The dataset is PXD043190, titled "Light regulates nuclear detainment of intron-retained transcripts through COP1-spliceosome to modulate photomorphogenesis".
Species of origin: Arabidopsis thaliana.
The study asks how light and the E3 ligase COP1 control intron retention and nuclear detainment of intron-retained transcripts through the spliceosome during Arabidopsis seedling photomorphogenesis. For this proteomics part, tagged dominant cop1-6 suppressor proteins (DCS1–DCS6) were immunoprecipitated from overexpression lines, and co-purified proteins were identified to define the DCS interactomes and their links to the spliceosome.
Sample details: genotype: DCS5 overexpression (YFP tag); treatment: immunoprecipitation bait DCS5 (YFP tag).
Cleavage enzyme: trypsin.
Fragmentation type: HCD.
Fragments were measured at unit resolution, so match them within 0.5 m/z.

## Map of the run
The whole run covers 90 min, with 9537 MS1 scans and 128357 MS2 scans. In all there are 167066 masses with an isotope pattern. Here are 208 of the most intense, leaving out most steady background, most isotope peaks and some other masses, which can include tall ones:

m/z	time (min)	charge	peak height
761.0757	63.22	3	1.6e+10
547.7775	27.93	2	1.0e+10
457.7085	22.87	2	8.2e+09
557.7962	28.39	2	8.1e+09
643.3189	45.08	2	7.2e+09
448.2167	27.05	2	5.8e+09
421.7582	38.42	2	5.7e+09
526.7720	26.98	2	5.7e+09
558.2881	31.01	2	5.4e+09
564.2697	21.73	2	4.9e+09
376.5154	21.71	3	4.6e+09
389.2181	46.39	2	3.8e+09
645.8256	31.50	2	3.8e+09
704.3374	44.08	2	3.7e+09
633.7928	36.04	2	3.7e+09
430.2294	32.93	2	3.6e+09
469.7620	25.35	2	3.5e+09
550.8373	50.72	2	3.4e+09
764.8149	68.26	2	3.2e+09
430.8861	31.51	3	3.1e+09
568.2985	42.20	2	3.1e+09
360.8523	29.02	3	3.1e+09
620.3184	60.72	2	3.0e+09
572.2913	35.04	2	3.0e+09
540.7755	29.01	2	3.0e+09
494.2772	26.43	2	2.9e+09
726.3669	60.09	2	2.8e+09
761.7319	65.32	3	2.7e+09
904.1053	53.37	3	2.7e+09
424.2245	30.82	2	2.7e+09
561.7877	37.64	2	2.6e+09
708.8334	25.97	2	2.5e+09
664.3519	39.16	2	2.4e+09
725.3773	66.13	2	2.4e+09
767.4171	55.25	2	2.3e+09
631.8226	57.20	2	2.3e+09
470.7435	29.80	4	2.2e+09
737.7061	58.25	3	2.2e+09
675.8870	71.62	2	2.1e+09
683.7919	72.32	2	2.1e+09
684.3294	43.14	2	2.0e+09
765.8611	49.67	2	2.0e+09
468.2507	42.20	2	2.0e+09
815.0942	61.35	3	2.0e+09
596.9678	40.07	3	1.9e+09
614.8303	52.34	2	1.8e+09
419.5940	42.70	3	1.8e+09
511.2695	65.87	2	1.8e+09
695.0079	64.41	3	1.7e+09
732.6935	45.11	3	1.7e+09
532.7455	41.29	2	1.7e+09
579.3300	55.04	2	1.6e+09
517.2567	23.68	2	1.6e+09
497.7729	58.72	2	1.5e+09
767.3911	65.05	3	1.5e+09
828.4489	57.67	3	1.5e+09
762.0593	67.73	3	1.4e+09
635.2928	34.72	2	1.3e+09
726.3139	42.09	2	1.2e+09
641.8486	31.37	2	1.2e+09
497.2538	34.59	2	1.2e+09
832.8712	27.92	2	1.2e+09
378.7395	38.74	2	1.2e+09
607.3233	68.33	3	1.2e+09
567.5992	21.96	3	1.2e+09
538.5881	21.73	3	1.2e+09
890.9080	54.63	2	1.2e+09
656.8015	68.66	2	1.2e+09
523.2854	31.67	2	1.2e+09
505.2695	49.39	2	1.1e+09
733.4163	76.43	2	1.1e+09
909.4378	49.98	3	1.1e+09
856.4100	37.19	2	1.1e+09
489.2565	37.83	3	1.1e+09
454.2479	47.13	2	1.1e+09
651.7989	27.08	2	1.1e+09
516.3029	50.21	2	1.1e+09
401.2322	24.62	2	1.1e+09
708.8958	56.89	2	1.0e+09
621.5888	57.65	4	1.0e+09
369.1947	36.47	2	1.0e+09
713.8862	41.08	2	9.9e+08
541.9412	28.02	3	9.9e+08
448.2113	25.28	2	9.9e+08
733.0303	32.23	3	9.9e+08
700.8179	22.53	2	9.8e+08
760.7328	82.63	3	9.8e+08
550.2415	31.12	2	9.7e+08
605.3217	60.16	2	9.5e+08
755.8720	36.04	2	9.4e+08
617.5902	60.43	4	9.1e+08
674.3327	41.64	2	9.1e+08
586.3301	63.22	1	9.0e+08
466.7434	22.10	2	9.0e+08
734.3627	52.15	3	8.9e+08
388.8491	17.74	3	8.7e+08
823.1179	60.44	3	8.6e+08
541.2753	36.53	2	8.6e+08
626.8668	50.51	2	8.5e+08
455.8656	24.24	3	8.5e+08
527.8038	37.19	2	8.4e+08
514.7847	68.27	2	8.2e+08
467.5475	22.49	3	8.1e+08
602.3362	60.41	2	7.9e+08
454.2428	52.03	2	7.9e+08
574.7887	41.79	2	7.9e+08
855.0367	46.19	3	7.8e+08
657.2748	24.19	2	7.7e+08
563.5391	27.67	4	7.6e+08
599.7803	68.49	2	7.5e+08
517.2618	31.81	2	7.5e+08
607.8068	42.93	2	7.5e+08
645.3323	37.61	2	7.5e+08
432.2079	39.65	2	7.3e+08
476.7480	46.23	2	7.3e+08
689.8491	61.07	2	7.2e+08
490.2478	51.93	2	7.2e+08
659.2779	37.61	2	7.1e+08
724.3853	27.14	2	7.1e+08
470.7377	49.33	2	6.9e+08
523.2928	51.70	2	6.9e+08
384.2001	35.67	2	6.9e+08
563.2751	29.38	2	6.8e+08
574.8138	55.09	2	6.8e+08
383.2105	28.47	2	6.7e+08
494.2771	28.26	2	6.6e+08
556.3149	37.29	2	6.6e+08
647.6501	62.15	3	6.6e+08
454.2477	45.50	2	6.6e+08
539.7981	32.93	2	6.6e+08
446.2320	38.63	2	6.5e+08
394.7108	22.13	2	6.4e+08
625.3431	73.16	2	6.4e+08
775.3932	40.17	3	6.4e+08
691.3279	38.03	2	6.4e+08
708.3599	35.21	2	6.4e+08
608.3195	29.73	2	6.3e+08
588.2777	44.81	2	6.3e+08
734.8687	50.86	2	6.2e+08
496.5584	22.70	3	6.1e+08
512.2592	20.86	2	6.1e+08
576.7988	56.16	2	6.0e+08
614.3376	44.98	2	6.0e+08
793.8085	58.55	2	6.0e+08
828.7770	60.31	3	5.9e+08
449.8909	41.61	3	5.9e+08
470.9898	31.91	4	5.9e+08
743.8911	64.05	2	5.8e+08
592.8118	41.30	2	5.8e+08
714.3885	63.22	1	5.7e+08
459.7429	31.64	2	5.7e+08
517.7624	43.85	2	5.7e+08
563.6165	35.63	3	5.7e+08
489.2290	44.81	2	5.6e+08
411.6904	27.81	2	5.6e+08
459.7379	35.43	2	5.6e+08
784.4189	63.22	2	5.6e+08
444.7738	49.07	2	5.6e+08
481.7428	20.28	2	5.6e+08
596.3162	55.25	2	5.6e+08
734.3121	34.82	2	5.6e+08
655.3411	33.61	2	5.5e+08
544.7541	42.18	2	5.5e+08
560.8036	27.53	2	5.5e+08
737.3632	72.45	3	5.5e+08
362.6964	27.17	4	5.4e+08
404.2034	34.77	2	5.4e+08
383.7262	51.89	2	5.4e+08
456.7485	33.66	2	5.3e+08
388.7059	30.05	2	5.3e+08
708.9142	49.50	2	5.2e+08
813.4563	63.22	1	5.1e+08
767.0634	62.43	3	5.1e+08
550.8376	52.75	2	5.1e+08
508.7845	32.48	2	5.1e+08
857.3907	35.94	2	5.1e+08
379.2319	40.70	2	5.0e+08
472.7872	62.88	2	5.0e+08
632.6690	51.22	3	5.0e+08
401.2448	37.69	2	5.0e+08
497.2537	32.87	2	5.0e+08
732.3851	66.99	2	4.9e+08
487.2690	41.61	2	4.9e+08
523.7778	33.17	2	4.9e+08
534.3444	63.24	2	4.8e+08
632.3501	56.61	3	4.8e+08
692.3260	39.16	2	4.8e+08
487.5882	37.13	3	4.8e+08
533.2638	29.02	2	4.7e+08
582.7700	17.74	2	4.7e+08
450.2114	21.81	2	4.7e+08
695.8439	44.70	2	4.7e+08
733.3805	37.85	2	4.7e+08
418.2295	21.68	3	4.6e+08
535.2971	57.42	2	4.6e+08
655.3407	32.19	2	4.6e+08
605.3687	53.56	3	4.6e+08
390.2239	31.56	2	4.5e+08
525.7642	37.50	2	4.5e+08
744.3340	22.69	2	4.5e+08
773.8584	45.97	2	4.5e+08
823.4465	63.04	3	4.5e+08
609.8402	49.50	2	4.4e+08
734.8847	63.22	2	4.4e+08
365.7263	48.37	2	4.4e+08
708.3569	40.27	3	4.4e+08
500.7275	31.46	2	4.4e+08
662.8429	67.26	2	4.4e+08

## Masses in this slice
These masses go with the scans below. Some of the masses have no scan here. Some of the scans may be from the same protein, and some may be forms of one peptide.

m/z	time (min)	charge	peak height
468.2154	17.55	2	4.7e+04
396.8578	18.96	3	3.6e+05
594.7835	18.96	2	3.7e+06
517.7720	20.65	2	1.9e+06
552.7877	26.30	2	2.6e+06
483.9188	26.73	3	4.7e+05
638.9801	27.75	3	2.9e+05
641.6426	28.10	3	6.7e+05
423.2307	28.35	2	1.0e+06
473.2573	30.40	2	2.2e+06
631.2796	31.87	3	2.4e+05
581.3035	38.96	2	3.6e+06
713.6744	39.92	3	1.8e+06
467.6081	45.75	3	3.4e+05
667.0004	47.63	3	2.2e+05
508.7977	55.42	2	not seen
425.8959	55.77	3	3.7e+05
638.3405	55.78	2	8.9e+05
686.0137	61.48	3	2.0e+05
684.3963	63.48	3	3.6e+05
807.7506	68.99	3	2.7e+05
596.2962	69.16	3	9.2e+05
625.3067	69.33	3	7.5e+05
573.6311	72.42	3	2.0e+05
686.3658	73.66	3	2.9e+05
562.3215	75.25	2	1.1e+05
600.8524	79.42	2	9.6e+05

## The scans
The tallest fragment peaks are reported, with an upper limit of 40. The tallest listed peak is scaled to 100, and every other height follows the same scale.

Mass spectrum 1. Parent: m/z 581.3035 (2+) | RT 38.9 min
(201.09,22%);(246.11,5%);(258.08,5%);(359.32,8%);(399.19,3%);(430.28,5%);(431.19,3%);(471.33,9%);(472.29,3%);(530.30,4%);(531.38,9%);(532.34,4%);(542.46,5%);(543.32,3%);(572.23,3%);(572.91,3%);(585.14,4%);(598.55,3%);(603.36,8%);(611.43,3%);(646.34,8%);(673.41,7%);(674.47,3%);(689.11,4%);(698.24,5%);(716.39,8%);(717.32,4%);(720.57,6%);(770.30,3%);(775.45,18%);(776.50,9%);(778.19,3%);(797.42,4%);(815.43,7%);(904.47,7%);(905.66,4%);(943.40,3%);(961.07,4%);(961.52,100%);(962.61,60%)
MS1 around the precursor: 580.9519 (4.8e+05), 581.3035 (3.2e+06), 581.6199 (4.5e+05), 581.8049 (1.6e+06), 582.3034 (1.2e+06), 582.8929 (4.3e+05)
Peak identities: b2 (201.09), y2 (246.11), b3 (258.08), y3 (359.32), y4 (430.28), y5 (531.38), precursor-H2O++ (572.23), y6 (646.34), y7 (775.45), y7 isotope (776.50), y8 (904.47), y8 isotope (905.66), y9-H2O (943.40), y9 (961.52), y9 isotope (962.61)
Peptide call: SIGEEDTALVK
ID confidence: 99%

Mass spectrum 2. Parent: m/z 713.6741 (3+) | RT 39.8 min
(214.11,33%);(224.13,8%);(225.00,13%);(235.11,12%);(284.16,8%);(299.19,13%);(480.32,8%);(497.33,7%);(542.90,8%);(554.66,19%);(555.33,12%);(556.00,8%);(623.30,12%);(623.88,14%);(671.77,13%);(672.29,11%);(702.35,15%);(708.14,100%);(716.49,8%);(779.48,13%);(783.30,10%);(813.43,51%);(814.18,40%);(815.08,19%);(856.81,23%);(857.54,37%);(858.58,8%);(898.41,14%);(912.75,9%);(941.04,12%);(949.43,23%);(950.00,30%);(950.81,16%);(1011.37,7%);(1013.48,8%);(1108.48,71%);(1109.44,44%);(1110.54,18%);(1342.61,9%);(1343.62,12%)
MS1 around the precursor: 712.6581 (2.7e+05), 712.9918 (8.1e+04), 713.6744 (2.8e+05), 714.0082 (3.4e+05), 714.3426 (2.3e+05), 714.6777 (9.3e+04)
Peak identities: a2 (214.11), b2-H2O (224.13), b3 (299.19), b5-NH3 (497.33), y14+++ (542.90), y9++ (554.66), b11-H2O++ (556.00), y10++ (623.30), y11++ (671.77), precursor-H2O+++ (708.14), b8-H2O (779.48), y6 (783.30), y14++ (813.43), y15++ (856.81), y7 (898.41), y17++ (949.43), y8 (1011.37), b10-H2O (1013.48), y9 (1108.48), y9 isotope (1109.44), y11 (1342.61)
Peptide call: QLGQSPVSPHPIDNDSYER
ID confidence: 99%

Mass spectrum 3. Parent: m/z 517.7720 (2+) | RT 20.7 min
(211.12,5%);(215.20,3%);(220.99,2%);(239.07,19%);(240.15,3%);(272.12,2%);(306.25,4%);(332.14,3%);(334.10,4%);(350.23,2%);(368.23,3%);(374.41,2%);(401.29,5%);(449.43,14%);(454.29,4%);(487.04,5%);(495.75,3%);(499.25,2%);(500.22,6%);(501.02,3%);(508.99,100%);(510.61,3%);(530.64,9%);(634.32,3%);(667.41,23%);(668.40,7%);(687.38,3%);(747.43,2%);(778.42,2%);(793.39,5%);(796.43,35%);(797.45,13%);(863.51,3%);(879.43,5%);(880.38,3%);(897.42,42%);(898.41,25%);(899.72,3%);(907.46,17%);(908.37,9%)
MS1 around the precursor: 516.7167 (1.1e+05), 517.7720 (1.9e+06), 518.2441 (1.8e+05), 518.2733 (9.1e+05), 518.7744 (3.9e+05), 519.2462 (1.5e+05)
Peak identities: a2 (211.12), b2 (239.07), b3-H2O (350.23), b3 (368.23), y3 (401.29), y7++ (449.43), precursor-H2O++ (508.99), b5 (634.32), y5 (667.41), y5 isotope (668.40), b6 (747.43), y6-H2O (778.42), y6 (796.43), y6 isotope (797.45), y7-H2O (879.43), y7 (897.42), y7 isotope (898.41)
Peptide call: HTEHELLR
ID confidence: 99%

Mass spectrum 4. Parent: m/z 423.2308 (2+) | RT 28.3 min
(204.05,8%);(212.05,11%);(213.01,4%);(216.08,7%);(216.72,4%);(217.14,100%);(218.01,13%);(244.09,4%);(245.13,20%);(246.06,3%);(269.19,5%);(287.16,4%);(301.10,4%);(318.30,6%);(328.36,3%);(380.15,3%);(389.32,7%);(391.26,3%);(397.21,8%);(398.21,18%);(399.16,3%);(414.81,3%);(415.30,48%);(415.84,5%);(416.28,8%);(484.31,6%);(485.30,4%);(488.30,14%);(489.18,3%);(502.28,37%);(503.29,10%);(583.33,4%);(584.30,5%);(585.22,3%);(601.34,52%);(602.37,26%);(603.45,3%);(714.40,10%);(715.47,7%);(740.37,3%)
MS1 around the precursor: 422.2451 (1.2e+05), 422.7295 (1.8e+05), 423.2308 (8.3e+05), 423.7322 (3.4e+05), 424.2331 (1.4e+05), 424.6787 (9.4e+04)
Peak identities: y2 (204.05), a2 (217.14), b2 (245.13), y3 (318.30), y4-H2O (397.21), y4-NH3 (398.21), y4-NH3 isotope (399.16), y4 (415.30), y5-H2O (484.31), y5 (502.28), y5 isotope (503.29), y6-H2O (583.33), y6-NH3 (584.30), y6 (601.34), y6 isotope (602.37), y7 (714.40)
Peptide call: MIVSPNGK
ID confidence: 99%

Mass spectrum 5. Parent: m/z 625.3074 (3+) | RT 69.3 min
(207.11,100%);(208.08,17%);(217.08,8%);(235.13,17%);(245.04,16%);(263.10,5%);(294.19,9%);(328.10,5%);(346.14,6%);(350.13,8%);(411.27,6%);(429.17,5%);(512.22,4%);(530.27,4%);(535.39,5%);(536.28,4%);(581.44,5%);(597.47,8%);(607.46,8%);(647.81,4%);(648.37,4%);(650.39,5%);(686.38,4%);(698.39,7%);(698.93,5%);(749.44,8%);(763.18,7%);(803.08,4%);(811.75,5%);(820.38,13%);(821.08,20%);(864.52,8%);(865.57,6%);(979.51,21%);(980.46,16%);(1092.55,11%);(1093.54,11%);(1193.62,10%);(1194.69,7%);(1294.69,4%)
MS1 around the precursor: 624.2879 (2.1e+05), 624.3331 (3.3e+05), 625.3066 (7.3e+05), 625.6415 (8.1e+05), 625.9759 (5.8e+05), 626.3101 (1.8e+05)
Peak identities: a2 (207.11), b2-H2O (217.08), b2 (235.13), y2 (294.19), b3 (350.13), y4 (535.39), y10++ (597.47), y11++ (647.81), y5 (650.39), y12++ (698.39), y6 (749.44), y13++ (763.18), y14++ (820.38), y7 (864.52), y8 (979.51), y8 isotope (980.46), y9 (1092.55), y10 (1193.62), y10 isotope (1194.69), y11 (1294.69)
Peptide call: SFDETTTLDDVDKLFK
ID confidence: 99%

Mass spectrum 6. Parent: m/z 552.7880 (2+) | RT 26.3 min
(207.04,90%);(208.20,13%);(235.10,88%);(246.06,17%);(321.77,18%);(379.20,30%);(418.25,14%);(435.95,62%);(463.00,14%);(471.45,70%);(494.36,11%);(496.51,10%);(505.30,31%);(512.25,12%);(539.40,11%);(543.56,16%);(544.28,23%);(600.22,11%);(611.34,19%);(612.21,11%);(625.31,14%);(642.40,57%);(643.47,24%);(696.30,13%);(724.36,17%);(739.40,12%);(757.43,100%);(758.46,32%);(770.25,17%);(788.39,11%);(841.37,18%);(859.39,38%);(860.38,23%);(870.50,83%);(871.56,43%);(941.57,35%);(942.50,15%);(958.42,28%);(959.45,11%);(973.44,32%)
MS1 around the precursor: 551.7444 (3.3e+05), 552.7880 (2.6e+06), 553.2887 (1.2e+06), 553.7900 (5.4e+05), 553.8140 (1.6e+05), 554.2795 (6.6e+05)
Peak identities: a2 (207.04), b2 (235.10), y2 (246.06), y6++ (321.77), y7++ (379.20), y4 (418.25), y8++ (435.95), y9++ (471.45), y5 (505.30), b5 (600.22), y6-NH3 (625.31), y6 (642.40), y6 isotope (643.47), y7-H2O (739.40), y7 (757.43), y7 isotope (758.46), b7-H2O (770.25), b7 (788.39), b8-H2O (841.37), b8 (859.39), b8 isotope (860.38), y8 (870.50), y8 isotope (871.56), y9 (941.57), y9 isotope (942.50), b9 (958.42), b9 isotope (959.45)
Peptide call: YAIDHSTAVK
ID confidence: 99%

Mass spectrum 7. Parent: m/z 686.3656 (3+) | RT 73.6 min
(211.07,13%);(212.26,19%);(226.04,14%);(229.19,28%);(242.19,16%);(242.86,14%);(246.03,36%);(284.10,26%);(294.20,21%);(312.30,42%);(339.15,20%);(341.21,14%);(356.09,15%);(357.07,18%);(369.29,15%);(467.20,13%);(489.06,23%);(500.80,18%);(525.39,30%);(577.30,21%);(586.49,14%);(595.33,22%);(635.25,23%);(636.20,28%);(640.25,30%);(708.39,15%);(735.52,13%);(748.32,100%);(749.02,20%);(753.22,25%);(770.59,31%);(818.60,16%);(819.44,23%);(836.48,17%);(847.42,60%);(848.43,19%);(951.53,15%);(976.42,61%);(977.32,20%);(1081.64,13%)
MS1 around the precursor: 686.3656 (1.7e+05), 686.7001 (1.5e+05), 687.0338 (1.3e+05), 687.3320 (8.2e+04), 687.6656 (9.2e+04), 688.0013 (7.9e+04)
Peak identities: y2-NH3 (229.19), y2 (246.03), y3-H2O (356.09), b5 (635.25), b6 (748.32), y7 (770.59), a7 (819.44), b7 (847.42), b7 isotope (848.43), b8 (976.42), b8 isotope (977.32), y10 (1081.64)
Peptide call: M(+15.99)KETEIVEPLTPSVLQNL
ID confidence: 90%

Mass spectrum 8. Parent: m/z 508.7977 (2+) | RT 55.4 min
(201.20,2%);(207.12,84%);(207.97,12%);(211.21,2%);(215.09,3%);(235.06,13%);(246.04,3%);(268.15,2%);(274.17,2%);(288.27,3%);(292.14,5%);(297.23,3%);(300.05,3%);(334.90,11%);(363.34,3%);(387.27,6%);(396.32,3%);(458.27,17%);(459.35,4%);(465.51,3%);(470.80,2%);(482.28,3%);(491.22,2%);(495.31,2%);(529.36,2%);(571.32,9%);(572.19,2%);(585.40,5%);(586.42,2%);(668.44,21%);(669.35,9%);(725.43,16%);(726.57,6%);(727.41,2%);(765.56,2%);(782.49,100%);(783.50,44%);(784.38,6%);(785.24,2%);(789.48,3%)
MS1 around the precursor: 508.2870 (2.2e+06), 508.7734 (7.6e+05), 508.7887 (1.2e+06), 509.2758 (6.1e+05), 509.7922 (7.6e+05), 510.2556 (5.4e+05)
Peak identities: a2 (207.12), b2 (235.06), b3-H2O (274.17), y2 (288.27), b3 (292.14), y6++ (334.90), y7++ (363.34), y3 (387.27), y4 (458.27), y4 isotope (459.35), y5 (571.32), y5 isotope (572.19), y6 (668.44), y6 isotope (669.35), y7 (725.43), y7 isotope (726.57), y8 (782.49), y8 isotope (783.50)
Peptide call: SFGGPIAVIR
ID confidence: 99%

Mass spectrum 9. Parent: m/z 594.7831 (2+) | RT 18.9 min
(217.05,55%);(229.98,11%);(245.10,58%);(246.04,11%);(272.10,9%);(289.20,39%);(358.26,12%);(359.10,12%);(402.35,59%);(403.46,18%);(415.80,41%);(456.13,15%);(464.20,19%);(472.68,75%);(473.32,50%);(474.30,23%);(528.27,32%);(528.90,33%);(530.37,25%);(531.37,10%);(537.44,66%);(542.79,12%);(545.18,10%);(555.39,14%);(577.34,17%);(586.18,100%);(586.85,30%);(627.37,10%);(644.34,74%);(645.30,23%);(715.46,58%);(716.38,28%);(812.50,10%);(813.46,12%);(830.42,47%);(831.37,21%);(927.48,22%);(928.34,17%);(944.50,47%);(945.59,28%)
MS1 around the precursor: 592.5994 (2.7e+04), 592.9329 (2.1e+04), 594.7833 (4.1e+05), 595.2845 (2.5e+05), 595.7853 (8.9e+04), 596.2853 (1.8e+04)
Peak identities: a2 (217.05), b2 (245.10), y2-NH3 (272.10), y2 (289.20), y6++ (358.26), b3 (359.10), y3 (402.35), y3 isotope (403.46), y7++ (415.80), b4-H2O (456.13), y8++ (472.68), y4 (530.37), y4 isotope (531.37), y9++ (537.44), b5 (545.18), precursor-H2O++ (586.18), y5-NH3 (627.37), y5 (644.34), y5 isotope (645.30), y6 (715.46), y6 isotope (716.38), y7-H2O (812.50), y7-NH3 (813.46), y7 (830.42), y7 isotope (831.37), y8-NH3 (927.48), y8 (944.50), y8 isotope (945.59)
Peptide call: DENDANKLNR
ID confidence: 99%

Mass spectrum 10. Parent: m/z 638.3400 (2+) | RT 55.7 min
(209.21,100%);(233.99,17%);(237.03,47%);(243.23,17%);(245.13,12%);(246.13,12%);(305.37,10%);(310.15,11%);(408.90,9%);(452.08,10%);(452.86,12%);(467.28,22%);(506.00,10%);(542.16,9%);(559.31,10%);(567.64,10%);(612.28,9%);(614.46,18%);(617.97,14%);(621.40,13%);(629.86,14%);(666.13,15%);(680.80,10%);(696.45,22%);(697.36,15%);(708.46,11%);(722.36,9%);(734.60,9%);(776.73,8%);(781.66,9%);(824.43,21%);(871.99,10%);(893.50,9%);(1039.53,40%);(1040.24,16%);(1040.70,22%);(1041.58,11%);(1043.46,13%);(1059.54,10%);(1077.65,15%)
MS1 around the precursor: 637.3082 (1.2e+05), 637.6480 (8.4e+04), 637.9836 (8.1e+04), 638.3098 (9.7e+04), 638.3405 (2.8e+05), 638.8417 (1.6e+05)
Peak identities: a2 (209.21), y2 (233.99), b2 (237.03), y3 (305.37), a3 (310.15), y4 (452.08), b4 (467.28), y6 (696.45), b7 (824.43), y9 (1039.53)
Peptide call: HVTELPFFASK
ID confidence: 99%

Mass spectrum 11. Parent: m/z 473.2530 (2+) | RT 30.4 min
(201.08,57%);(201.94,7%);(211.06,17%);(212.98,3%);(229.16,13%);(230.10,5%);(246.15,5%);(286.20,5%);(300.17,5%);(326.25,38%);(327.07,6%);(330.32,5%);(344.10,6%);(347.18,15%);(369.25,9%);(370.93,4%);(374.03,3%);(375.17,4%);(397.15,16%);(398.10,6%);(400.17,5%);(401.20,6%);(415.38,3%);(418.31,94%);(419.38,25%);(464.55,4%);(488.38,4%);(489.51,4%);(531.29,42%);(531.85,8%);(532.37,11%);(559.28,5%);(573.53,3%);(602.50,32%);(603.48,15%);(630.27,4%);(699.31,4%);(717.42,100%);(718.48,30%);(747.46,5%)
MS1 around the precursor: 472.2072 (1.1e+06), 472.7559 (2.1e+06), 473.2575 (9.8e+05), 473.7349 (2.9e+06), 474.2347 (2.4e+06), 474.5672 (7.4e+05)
Peak identities: a2 (201.08), b2-H2O (211.06), b2 (229.16), y2 (246.15), b3 (344.10), y3 (347.18), b4-H2O (397.15), b4-H2O isotope (398.10), y4-NH3 (401.20), y4 (418.31), y4 isotope (419.38), y5 (531.29), y6 (602.50), y6 isotope (603.48), y7-H2O (699.31), y7 (717.42), y7 isotope (718.48)
Peptide call: EVDAIATAR
ID confidence: 99%

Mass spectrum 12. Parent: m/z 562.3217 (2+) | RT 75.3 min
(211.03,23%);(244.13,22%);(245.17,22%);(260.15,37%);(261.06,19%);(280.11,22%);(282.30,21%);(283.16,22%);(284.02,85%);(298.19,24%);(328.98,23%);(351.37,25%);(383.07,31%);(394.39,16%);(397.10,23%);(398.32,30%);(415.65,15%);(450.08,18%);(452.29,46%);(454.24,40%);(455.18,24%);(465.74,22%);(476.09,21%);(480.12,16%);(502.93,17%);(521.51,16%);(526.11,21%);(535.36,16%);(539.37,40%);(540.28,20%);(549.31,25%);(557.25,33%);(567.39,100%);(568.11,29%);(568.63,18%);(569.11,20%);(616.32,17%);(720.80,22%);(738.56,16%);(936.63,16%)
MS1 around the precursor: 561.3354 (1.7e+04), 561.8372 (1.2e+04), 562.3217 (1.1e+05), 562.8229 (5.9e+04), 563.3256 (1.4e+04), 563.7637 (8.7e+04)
Peak identities: y2 (260.15), b3 (284.02), b4 (397.10), b5 (454.24), b6-H2O (549.31), y5 (557.25), b6 (567.39)
Peptide call: DPAIGIPLSIQ
ID confidence: 95%

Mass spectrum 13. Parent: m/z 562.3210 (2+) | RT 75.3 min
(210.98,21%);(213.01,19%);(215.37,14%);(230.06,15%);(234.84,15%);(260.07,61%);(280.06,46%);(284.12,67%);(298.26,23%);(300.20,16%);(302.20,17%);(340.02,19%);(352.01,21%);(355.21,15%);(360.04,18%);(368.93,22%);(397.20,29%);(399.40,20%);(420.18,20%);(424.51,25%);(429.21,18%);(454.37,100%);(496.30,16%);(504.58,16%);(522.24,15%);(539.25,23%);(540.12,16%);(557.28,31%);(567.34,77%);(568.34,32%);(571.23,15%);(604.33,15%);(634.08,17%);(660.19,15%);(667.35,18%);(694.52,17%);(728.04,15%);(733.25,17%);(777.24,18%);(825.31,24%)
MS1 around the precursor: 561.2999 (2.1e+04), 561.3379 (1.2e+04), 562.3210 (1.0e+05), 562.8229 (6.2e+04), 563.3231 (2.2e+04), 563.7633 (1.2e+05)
Same precursor as scan 12 and at about the same time. Shared peaks include that scan's b3, b4, b5, b6, y2 and y5.
Peak identities: b2 (213.01), y2 (260.07), b3 (284.12), b4 (397.20), b5 (454.37), y5-H2O or a6 (539.25), y5 (557.28), b6 (567.34), b6 isotope (568.34), b8 (777.24)
Peptide call: DPAIGIPLSIQ
ID confidence: 98%

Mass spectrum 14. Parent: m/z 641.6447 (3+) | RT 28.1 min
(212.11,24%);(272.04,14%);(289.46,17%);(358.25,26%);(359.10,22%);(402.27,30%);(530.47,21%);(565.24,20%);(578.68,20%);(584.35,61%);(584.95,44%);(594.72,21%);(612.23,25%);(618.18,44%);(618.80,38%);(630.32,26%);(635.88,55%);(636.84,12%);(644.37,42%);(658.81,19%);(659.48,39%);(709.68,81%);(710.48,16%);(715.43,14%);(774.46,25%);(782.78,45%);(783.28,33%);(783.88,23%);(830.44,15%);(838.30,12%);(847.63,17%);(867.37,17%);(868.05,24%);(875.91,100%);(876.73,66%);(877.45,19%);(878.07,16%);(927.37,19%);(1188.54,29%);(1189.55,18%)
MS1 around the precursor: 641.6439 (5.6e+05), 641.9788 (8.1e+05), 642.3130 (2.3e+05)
Compared with scan 9, this peptide measures about 734.36 Da heavier. Recurring here: that scan's y3, y4, y5, y6, y6++ and y7. Shifted by that mass, divided by the ion's charge: scan 9's y7++ to 782.78 (y13++ here).
Peak identities: b3-H2O (212.11), y2-NH3 (272.04), y6++ (358.25), y3 (402.27), y4 (530.47), y14+++ (565.24), y15+++ (584.35), y10++ (594.72), y16+++ (618.18), precursor-H2O+++ (635.88), y5 (644.37), y11++ (658.81), y12++ (709.68), y6 (715.43), y13++ (782.78), y7 (830.44), y14++ (847.63), y15-NH3++ or y15-H2O++ (867.37), y15++ (875.91), y10 (1188.54), y10 isotope (1189.55)
Peptide call: ATGEFTKDENDANKLNR
ID confidence: 99%

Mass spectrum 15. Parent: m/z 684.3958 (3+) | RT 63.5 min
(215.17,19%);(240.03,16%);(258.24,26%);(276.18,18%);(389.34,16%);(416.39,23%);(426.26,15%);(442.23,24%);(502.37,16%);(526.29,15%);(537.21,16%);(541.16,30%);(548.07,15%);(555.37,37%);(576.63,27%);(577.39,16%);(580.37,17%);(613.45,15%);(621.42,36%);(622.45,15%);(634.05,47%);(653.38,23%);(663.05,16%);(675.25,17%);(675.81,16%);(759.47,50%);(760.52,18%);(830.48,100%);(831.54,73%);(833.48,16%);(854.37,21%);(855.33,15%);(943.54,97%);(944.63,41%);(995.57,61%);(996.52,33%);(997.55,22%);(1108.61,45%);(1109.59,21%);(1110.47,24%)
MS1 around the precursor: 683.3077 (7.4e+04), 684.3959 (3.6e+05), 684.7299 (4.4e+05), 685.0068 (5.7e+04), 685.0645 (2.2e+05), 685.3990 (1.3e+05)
Peak identities: y2-H2O (258.24), y2 (276.18), y3 (389.34), y4 (502.37), y5-NH3 (613.45), y6 (759.47), y6 isotope (760.52), y7 (830.48), y8 (943.54), y8 isotope (944.63), b11 (995.57), b11 isotope (996.52), b12 (1108.61), b12 isotope (1109.59)
Peptide call: VKGPLSTPGSAIIAEQLIEK
ID confidence: 90%

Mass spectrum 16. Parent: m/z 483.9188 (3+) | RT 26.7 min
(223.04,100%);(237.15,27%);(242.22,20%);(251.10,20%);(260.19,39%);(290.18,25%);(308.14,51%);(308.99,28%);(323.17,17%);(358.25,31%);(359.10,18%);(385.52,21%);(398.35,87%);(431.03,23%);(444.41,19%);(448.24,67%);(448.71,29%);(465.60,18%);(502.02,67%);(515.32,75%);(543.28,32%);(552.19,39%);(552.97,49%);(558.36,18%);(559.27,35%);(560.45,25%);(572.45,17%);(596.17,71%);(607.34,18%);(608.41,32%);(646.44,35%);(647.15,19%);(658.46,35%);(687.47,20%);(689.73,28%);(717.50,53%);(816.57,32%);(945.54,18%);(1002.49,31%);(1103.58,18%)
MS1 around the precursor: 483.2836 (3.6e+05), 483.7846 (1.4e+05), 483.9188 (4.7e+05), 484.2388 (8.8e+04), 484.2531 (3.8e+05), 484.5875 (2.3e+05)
Peak identities: y2-H2O or b3-H2O (242.22), y2 or b3 (260.19), y4 (444.41), b5 (448.24), y9++ (502.02), y10++ (552.19), y5 (572.45), y11++ or b12++ (596.17), y12++ (646.44), y6 (687.47), y13++ (689.73), y7 (816.57), y8 (945.54), y9 (1002.49), y10 (1103.58)
Peptide call: ASTSTGEEDKAIIK
ID confidence: 99%

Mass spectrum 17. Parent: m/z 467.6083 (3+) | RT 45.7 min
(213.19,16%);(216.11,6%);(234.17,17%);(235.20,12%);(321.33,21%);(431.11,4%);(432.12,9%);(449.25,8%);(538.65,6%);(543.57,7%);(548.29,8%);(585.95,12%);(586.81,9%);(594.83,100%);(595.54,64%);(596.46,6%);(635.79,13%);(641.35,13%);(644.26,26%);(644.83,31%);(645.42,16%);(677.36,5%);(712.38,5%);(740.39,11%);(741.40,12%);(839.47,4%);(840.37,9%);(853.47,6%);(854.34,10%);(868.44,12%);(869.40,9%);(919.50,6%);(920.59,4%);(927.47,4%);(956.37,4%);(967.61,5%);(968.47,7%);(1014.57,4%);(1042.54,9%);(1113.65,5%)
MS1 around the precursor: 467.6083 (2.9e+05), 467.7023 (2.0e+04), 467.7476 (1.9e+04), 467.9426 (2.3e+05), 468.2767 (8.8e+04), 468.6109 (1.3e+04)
Peak identities: b2 (213.19), y2-H2O (216.11), y2 (234.17), y3 (321.33), y4 (449.25), y9++ (538.65), y5 (548.29), y10-H2O++ (585.95), y10++ (594.83), b5 (595.54), b5 isotope (596.46), y11++ (644.83), y6 (677.36), b7 (853.47), y8 (919.50)
Peptide call: LVLRLEEVQSSK
ID confidence: 99%

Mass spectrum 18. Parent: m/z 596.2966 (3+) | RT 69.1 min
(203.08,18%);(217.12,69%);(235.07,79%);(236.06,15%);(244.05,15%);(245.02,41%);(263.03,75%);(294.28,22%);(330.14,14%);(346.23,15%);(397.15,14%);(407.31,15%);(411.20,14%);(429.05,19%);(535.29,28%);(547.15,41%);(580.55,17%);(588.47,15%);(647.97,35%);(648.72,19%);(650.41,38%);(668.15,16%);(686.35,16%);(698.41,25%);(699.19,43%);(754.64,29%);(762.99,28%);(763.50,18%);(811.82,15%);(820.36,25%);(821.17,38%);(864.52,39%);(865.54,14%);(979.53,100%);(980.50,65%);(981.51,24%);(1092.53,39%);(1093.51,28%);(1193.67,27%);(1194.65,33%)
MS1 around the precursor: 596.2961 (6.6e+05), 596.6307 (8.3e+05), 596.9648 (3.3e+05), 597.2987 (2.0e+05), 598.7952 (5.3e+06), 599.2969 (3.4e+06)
Compared with scan 5, this peptide measures about 87.03 Da lighter. Shared peaks include scan 5's y7, y8, y9, y10, y11++, y12++, y13++ and y14++. Shifted by that mass: scan 5's b3 to 263.03 (b2 here).
Peak identities: a2 (235.07), b2-H2O (245.02), b2 (263.03), y2 (294.28), y3 (407.31), y4 (535.29), y9++ (547.15), y10-H2O++ (588.47), y11++ (647.97), y5 (650.41), y12++ (698.41), y13++ (762.99), y14++ (820.36), b14++ (821.17), y7 (864.52), y7 isotope (865.54), y8 (979.53), y8 isotope (980.50), y9 (1092.53), y9 isotope (1093.51), y10 (1193.67)
Peptide call: FDETTTLDDVDKLFK
ID confidence: 99%

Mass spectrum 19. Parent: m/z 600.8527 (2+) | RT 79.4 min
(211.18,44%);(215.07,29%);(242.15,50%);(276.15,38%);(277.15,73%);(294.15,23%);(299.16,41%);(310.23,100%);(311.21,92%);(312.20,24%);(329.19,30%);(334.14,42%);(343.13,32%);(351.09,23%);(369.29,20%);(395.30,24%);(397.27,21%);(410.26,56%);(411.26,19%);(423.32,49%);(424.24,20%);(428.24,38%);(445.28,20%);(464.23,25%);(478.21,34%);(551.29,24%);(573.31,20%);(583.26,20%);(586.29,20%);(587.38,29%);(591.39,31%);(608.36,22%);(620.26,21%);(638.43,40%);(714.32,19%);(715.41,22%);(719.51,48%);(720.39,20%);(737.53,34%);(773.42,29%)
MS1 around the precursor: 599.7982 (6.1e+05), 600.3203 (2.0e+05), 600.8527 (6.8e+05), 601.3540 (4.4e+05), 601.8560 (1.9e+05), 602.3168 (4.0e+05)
Peak identities: b2 (242.15), y2-H2O (276.15), y2 (294.15), b3 (329.19), y3 (351.09), b4-H2O (410.26), b4 (428.24), y4 (464.23), b6 (638.43), b7 (737.53), y7 (773.42)
Peptide call: IQSVPLVIGQF
ID confidence: 99%

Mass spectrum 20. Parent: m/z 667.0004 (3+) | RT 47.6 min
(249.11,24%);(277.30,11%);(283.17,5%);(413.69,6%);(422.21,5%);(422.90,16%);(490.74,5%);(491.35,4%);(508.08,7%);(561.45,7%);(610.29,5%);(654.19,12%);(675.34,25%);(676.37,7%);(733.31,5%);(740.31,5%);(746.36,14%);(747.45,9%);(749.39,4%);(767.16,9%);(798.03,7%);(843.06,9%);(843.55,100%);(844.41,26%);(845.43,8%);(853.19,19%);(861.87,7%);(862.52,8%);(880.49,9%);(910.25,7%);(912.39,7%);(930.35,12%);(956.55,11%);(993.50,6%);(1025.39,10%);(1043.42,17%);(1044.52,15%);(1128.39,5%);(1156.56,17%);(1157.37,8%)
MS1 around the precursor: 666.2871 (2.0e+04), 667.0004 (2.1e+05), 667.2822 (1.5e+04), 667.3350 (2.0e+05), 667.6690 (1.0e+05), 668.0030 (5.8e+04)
Peak identities: a2 (249.11), b2 (277.30), y5 (561.45), b12-H2O++ or b12-NH3++ (654.19), y6 (675.34), y6 isotope (676.37), y7 (746.36), y7 isotope (747.45), y8 (843.55), y8 isotope (844.41), y16-H2O++ (853.19), y16++ (861.87), b8-H2O (912.39), b8 (930.35), y9 (956.55), b9-H2O (1025.39), b9 (1043.42), b10 or y11 (1156.56)
Peptide call: YIEENHGSILPANADLSR
ID confidence: 99%

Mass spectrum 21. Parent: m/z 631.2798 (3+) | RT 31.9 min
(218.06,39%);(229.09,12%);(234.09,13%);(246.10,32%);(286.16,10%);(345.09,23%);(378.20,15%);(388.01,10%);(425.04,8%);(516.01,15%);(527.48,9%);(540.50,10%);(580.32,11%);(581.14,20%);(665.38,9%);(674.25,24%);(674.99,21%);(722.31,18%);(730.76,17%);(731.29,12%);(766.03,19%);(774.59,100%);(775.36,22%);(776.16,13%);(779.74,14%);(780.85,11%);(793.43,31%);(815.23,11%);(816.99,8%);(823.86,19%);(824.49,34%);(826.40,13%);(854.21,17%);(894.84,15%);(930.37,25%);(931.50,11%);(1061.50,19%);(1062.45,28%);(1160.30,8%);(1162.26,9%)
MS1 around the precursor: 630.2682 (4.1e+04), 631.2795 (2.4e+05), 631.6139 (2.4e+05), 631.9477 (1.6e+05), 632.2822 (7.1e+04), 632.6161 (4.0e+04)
Peak identities: a2 (218.06), b2-NH3 (229.09), y2 (234.09), b2 (246.10), b3 (345.09), y4 (378.20), y12++ (581.14), y7 (665.38), y14++ (674.25), y8 (722.31), y15++ (730.76), y16++ (774.59), y9 (793.43), y17++ (823.86), y10 (930.37), y10 isotope (931.50), y11 (1061.50)
Peptide call: NMVSNGEVMHAGATDGSSK
ID confidence: 99%

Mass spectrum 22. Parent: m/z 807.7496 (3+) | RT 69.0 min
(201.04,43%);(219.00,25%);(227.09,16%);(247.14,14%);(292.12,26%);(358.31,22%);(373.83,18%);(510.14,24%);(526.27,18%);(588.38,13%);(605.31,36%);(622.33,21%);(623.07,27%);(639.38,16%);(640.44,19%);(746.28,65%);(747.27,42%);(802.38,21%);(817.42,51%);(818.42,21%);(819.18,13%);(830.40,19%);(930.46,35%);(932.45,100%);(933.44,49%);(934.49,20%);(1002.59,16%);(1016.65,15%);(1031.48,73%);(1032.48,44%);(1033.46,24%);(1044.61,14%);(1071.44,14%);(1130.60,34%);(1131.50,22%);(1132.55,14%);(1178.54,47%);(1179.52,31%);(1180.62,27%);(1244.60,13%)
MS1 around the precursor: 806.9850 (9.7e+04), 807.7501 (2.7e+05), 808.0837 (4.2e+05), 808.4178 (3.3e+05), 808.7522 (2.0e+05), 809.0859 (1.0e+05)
Peak identities: b2 (201.04), b4++ (247.14), y6++ (373.83), b5-NH3 (588.38), b5 (605.31), b11++ (622.33), y6 (746.28), y7 (817.42), y7 isotope (818.42), b7 (830.40), y8 (932.45), y8 isotope (933.44), b9 (1002.59), y9 (1031.48), y9 isotope (1032.48), b10 (1130.60), b10 isotope (1131.50), y10 (1178.54), y10 isotope (1179.52)
Peptide call: SIYKLPQGDQLFVDAPEMIEK
ID confidence: 99%

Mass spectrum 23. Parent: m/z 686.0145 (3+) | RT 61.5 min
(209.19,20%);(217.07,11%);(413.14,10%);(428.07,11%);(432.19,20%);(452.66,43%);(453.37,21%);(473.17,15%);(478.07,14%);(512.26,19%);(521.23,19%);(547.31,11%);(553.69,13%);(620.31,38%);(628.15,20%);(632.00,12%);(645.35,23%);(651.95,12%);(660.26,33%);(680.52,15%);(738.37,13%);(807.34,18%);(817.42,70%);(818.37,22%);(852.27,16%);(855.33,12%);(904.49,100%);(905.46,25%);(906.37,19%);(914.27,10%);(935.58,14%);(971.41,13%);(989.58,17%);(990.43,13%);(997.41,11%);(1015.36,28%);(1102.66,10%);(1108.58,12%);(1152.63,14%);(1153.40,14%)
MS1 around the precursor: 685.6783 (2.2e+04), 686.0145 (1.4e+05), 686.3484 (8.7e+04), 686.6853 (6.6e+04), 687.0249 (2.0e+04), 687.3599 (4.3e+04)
Peak identities: y4 (432.19), y8++ or y12+++ (452.66), y9-H2O++ (512.26), y9++ (521.23), y5 (547.31), y11++ (620.31), b17+++ (628.15), y6 (660.26), y7 (807.34), b7 (817.42), b7 isotope (818.37), y8 (904.49), y8 isotope (905.46), b8 (914.27), y16++ (935.58), b9-H2O (997.41), b9 (1015.36), b10 (1152.63)
Peptide call: SVDFRPDPTHPFLDLSGR
ID confidence: 99%

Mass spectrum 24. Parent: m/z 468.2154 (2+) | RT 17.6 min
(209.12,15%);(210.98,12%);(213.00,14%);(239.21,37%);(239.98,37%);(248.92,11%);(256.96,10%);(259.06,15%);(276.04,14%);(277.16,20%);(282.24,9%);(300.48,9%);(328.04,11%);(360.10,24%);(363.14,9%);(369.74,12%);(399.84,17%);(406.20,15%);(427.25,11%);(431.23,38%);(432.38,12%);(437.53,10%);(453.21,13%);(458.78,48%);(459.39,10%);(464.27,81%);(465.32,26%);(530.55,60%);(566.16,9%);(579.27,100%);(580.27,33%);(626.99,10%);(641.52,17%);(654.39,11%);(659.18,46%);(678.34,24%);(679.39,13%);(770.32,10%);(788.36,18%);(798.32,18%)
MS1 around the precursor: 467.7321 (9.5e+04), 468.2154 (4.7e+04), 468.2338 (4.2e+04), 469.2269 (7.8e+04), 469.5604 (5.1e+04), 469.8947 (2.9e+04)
Peak identities: b2-H2O (259.06), b2 (277.16), y3 (360.10), b3 (406.20), y4 (431.23), y4 isotope (432.38), precursor-H2O++ (458.78), y5 (530.55), y6 (659.18), y7 (788.36)
Peptide call: M(+15.99)EEVAQGR
ID confidence: 99%

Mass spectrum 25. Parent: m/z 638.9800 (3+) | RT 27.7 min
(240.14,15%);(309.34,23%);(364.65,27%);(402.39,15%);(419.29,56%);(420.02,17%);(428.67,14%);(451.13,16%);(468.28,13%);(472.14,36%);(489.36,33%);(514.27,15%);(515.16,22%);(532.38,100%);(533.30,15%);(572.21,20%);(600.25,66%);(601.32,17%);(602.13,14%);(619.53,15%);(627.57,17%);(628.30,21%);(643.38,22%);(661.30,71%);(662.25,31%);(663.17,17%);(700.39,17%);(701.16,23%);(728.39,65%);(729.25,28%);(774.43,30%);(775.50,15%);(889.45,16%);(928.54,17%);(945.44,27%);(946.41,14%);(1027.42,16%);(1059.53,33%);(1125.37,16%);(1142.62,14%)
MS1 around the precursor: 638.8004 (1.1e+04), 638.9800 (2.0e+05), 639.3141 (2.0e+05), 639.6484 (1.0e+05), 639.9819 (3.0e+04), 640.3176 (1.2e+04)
Peak identities: b6++ (364.65), y4 (419.29), b7++ (428.67), b4 (472.14), b9++ or y5-H2O (514.27), y5 (532.38), y5 isotope (533.30), b5 (600.25), b5 isotope (601.32), y6-H2O (643.38), y6 (661.30), y6 isotope (662.25), b6 (728.39), b6 isotope (729.25), y7 (774.43), y7 isotope (775.50), y9 (945.44), y9 isotope (946.41), b9 (1027.42), y10 (1059.53)
Peptide call: ARDEQQQNGNLELGNTK
ID confidence: 99%

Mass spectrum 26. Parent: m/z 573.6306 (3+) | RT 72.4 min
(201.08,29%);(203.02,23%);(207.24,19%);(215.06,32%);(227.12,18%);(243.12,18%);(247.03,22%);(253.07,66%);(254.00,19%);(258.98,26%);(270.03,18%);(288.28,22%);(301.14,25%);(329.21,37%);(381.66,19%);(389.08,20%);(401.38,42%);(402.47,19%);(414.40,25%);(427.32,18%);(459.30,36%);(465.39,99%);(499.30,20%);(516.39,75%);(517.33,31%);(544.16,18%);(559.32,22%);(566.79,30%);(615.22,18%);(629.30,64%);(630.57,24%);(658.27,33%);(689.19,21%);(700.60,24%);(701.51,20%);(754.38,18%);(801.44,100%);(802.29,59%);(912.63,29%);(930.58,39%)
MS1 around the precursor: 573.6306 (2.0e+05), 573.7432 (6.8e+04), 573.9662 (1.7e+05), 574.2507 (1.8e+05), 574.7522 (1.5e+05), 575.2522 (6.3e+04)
Peak identities: y4++ (258.98), y2 (288.28), y3 (401.38), y4-NH3 (499.30), y4 (516.39), y4 isotope (517.33), y5 (629.30), y6 (700.60), y7 (801.44), y7 isotope (802.29), y8-H2O (912.63), y8 (930.58)
Peptide call: SSIESGDIETAIDILR
ID confidence: 90%

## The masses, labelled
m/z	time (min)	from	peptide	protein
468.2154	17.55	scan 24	M(+15.99)EEVAQGR	SPPA
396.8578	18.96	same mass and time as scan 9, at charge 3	DENDANKLNR	At4g31480 (or a close relative)
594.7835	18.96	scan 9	DENDANKLNR	At4g31480 (or a close relative)
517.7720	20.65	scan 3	HTEHELLR	GLDP1 (or a close relative)
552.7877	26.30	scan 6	YAIDHSTAVK	VDAC2
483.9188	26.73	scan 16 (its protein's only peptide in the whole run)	ASTSTGEEDKAIIK	REIL2 (rests on one peptide)
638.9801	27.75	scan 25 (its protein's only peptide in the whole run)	ARDEQQQNGNLELGNTK	UTR6 (rests on one peptide)
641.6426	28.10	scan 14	ATGEFTKDENDANKLNR	At4g31480 (or a close relative)
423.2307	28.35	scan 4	MIVSPNGK	VCL1
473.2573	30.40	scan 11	EVDAIATAR	RPT3
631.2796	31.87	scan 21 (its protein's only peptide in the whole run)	NMVSNGEVMHAGATDGSSK	HAG2 (rests on one peptide)
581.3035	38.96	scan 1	SIGEEDTALVK	VCL1
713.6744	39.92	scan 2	QLGQSPVSPHPIDNDSYER	At4g31480 (or a close relative)
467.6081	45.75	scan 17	LVLRLEEVQSSK	At4g31480 (or a close relative)
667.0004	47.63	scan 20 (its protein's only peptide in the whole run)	YIEENHGSILPANADLSR	CXE18 (rests on one peptide)
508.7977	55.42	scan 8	SFGGPIAVIR	VCL1
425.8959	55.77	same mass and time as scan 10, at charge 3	HVTELPFFASK	PMDH1
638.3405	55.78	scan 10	HVTELPFFASK	PMDH1
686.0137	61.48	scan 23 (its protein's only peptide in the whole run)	SVDFRPDPTHPFLDLSGR	hypothetical protein (A0A7G2F0J1) (rests on one peptide)
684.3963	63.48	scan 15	VKGPLSTPGSAIIAEQLIEK	SPPA
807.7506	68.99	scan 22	SIYKLPQGDQLFVDAPEMIEK	At4g31480
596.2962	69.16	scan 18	FDETTTLDDVDKLFK	GLDP1
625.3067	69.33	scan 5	SFDETTTLDDVDKLFK	GLDP1
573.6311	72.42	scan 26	SSIESGDIETAIDILR	hypothetical protein (A0A7G2FN69)
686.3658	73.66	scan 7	M(+15.99)KETEIVEPLTPSVLQNL	At4g31480 (or a close relative)
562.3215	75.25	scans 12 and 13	DPAIGIPLSIQ	VCL1
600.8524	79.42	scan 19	IQSVPLVIGQF	RPT3

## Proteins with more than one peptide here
- Scans 1, 4, 8, 12 and 13: 4 peptides of Protein VACUOLELESS1 (VCL1, Q93VQ0). These scans cover residues 42-51, 246-253, 447-457 and 565-575 of its 858 residues.
- Scans 2, 7, 9, 14, 17 and 22: 6 peptides of Coatomer subunit beta-1 (At4g31480, Q9SV21). These scans cover residues 123-140, 157-177, 568-579, 598-616 and 700-716 of its 948 residues. 5 of the peptides could also come from a close relative.
- Scans 3, 5 and 18: 3 peptides of Glycine dehydrogenase (decarboxylating) 1, mitochondrial (GLDP1, Q94B78). These scans cover residues 491-506 and 549-556 of its 1037 residues. 1 of the peptides could also come from a close relative.
- Scans 11 and 19: 2 peptides of 26S proteasome regulatory subunit 6B homolog (RPT3, Q9SEI4). These scans cover residues 72-82 and 256-264 of its 408 residues.
- Scans 15 and 24: 2 peptides of Serine protease SPPA, chloroplastic (SPPA, Q9C9C0). These scans cover residues 388-407 and 556-563 of its 677 residues.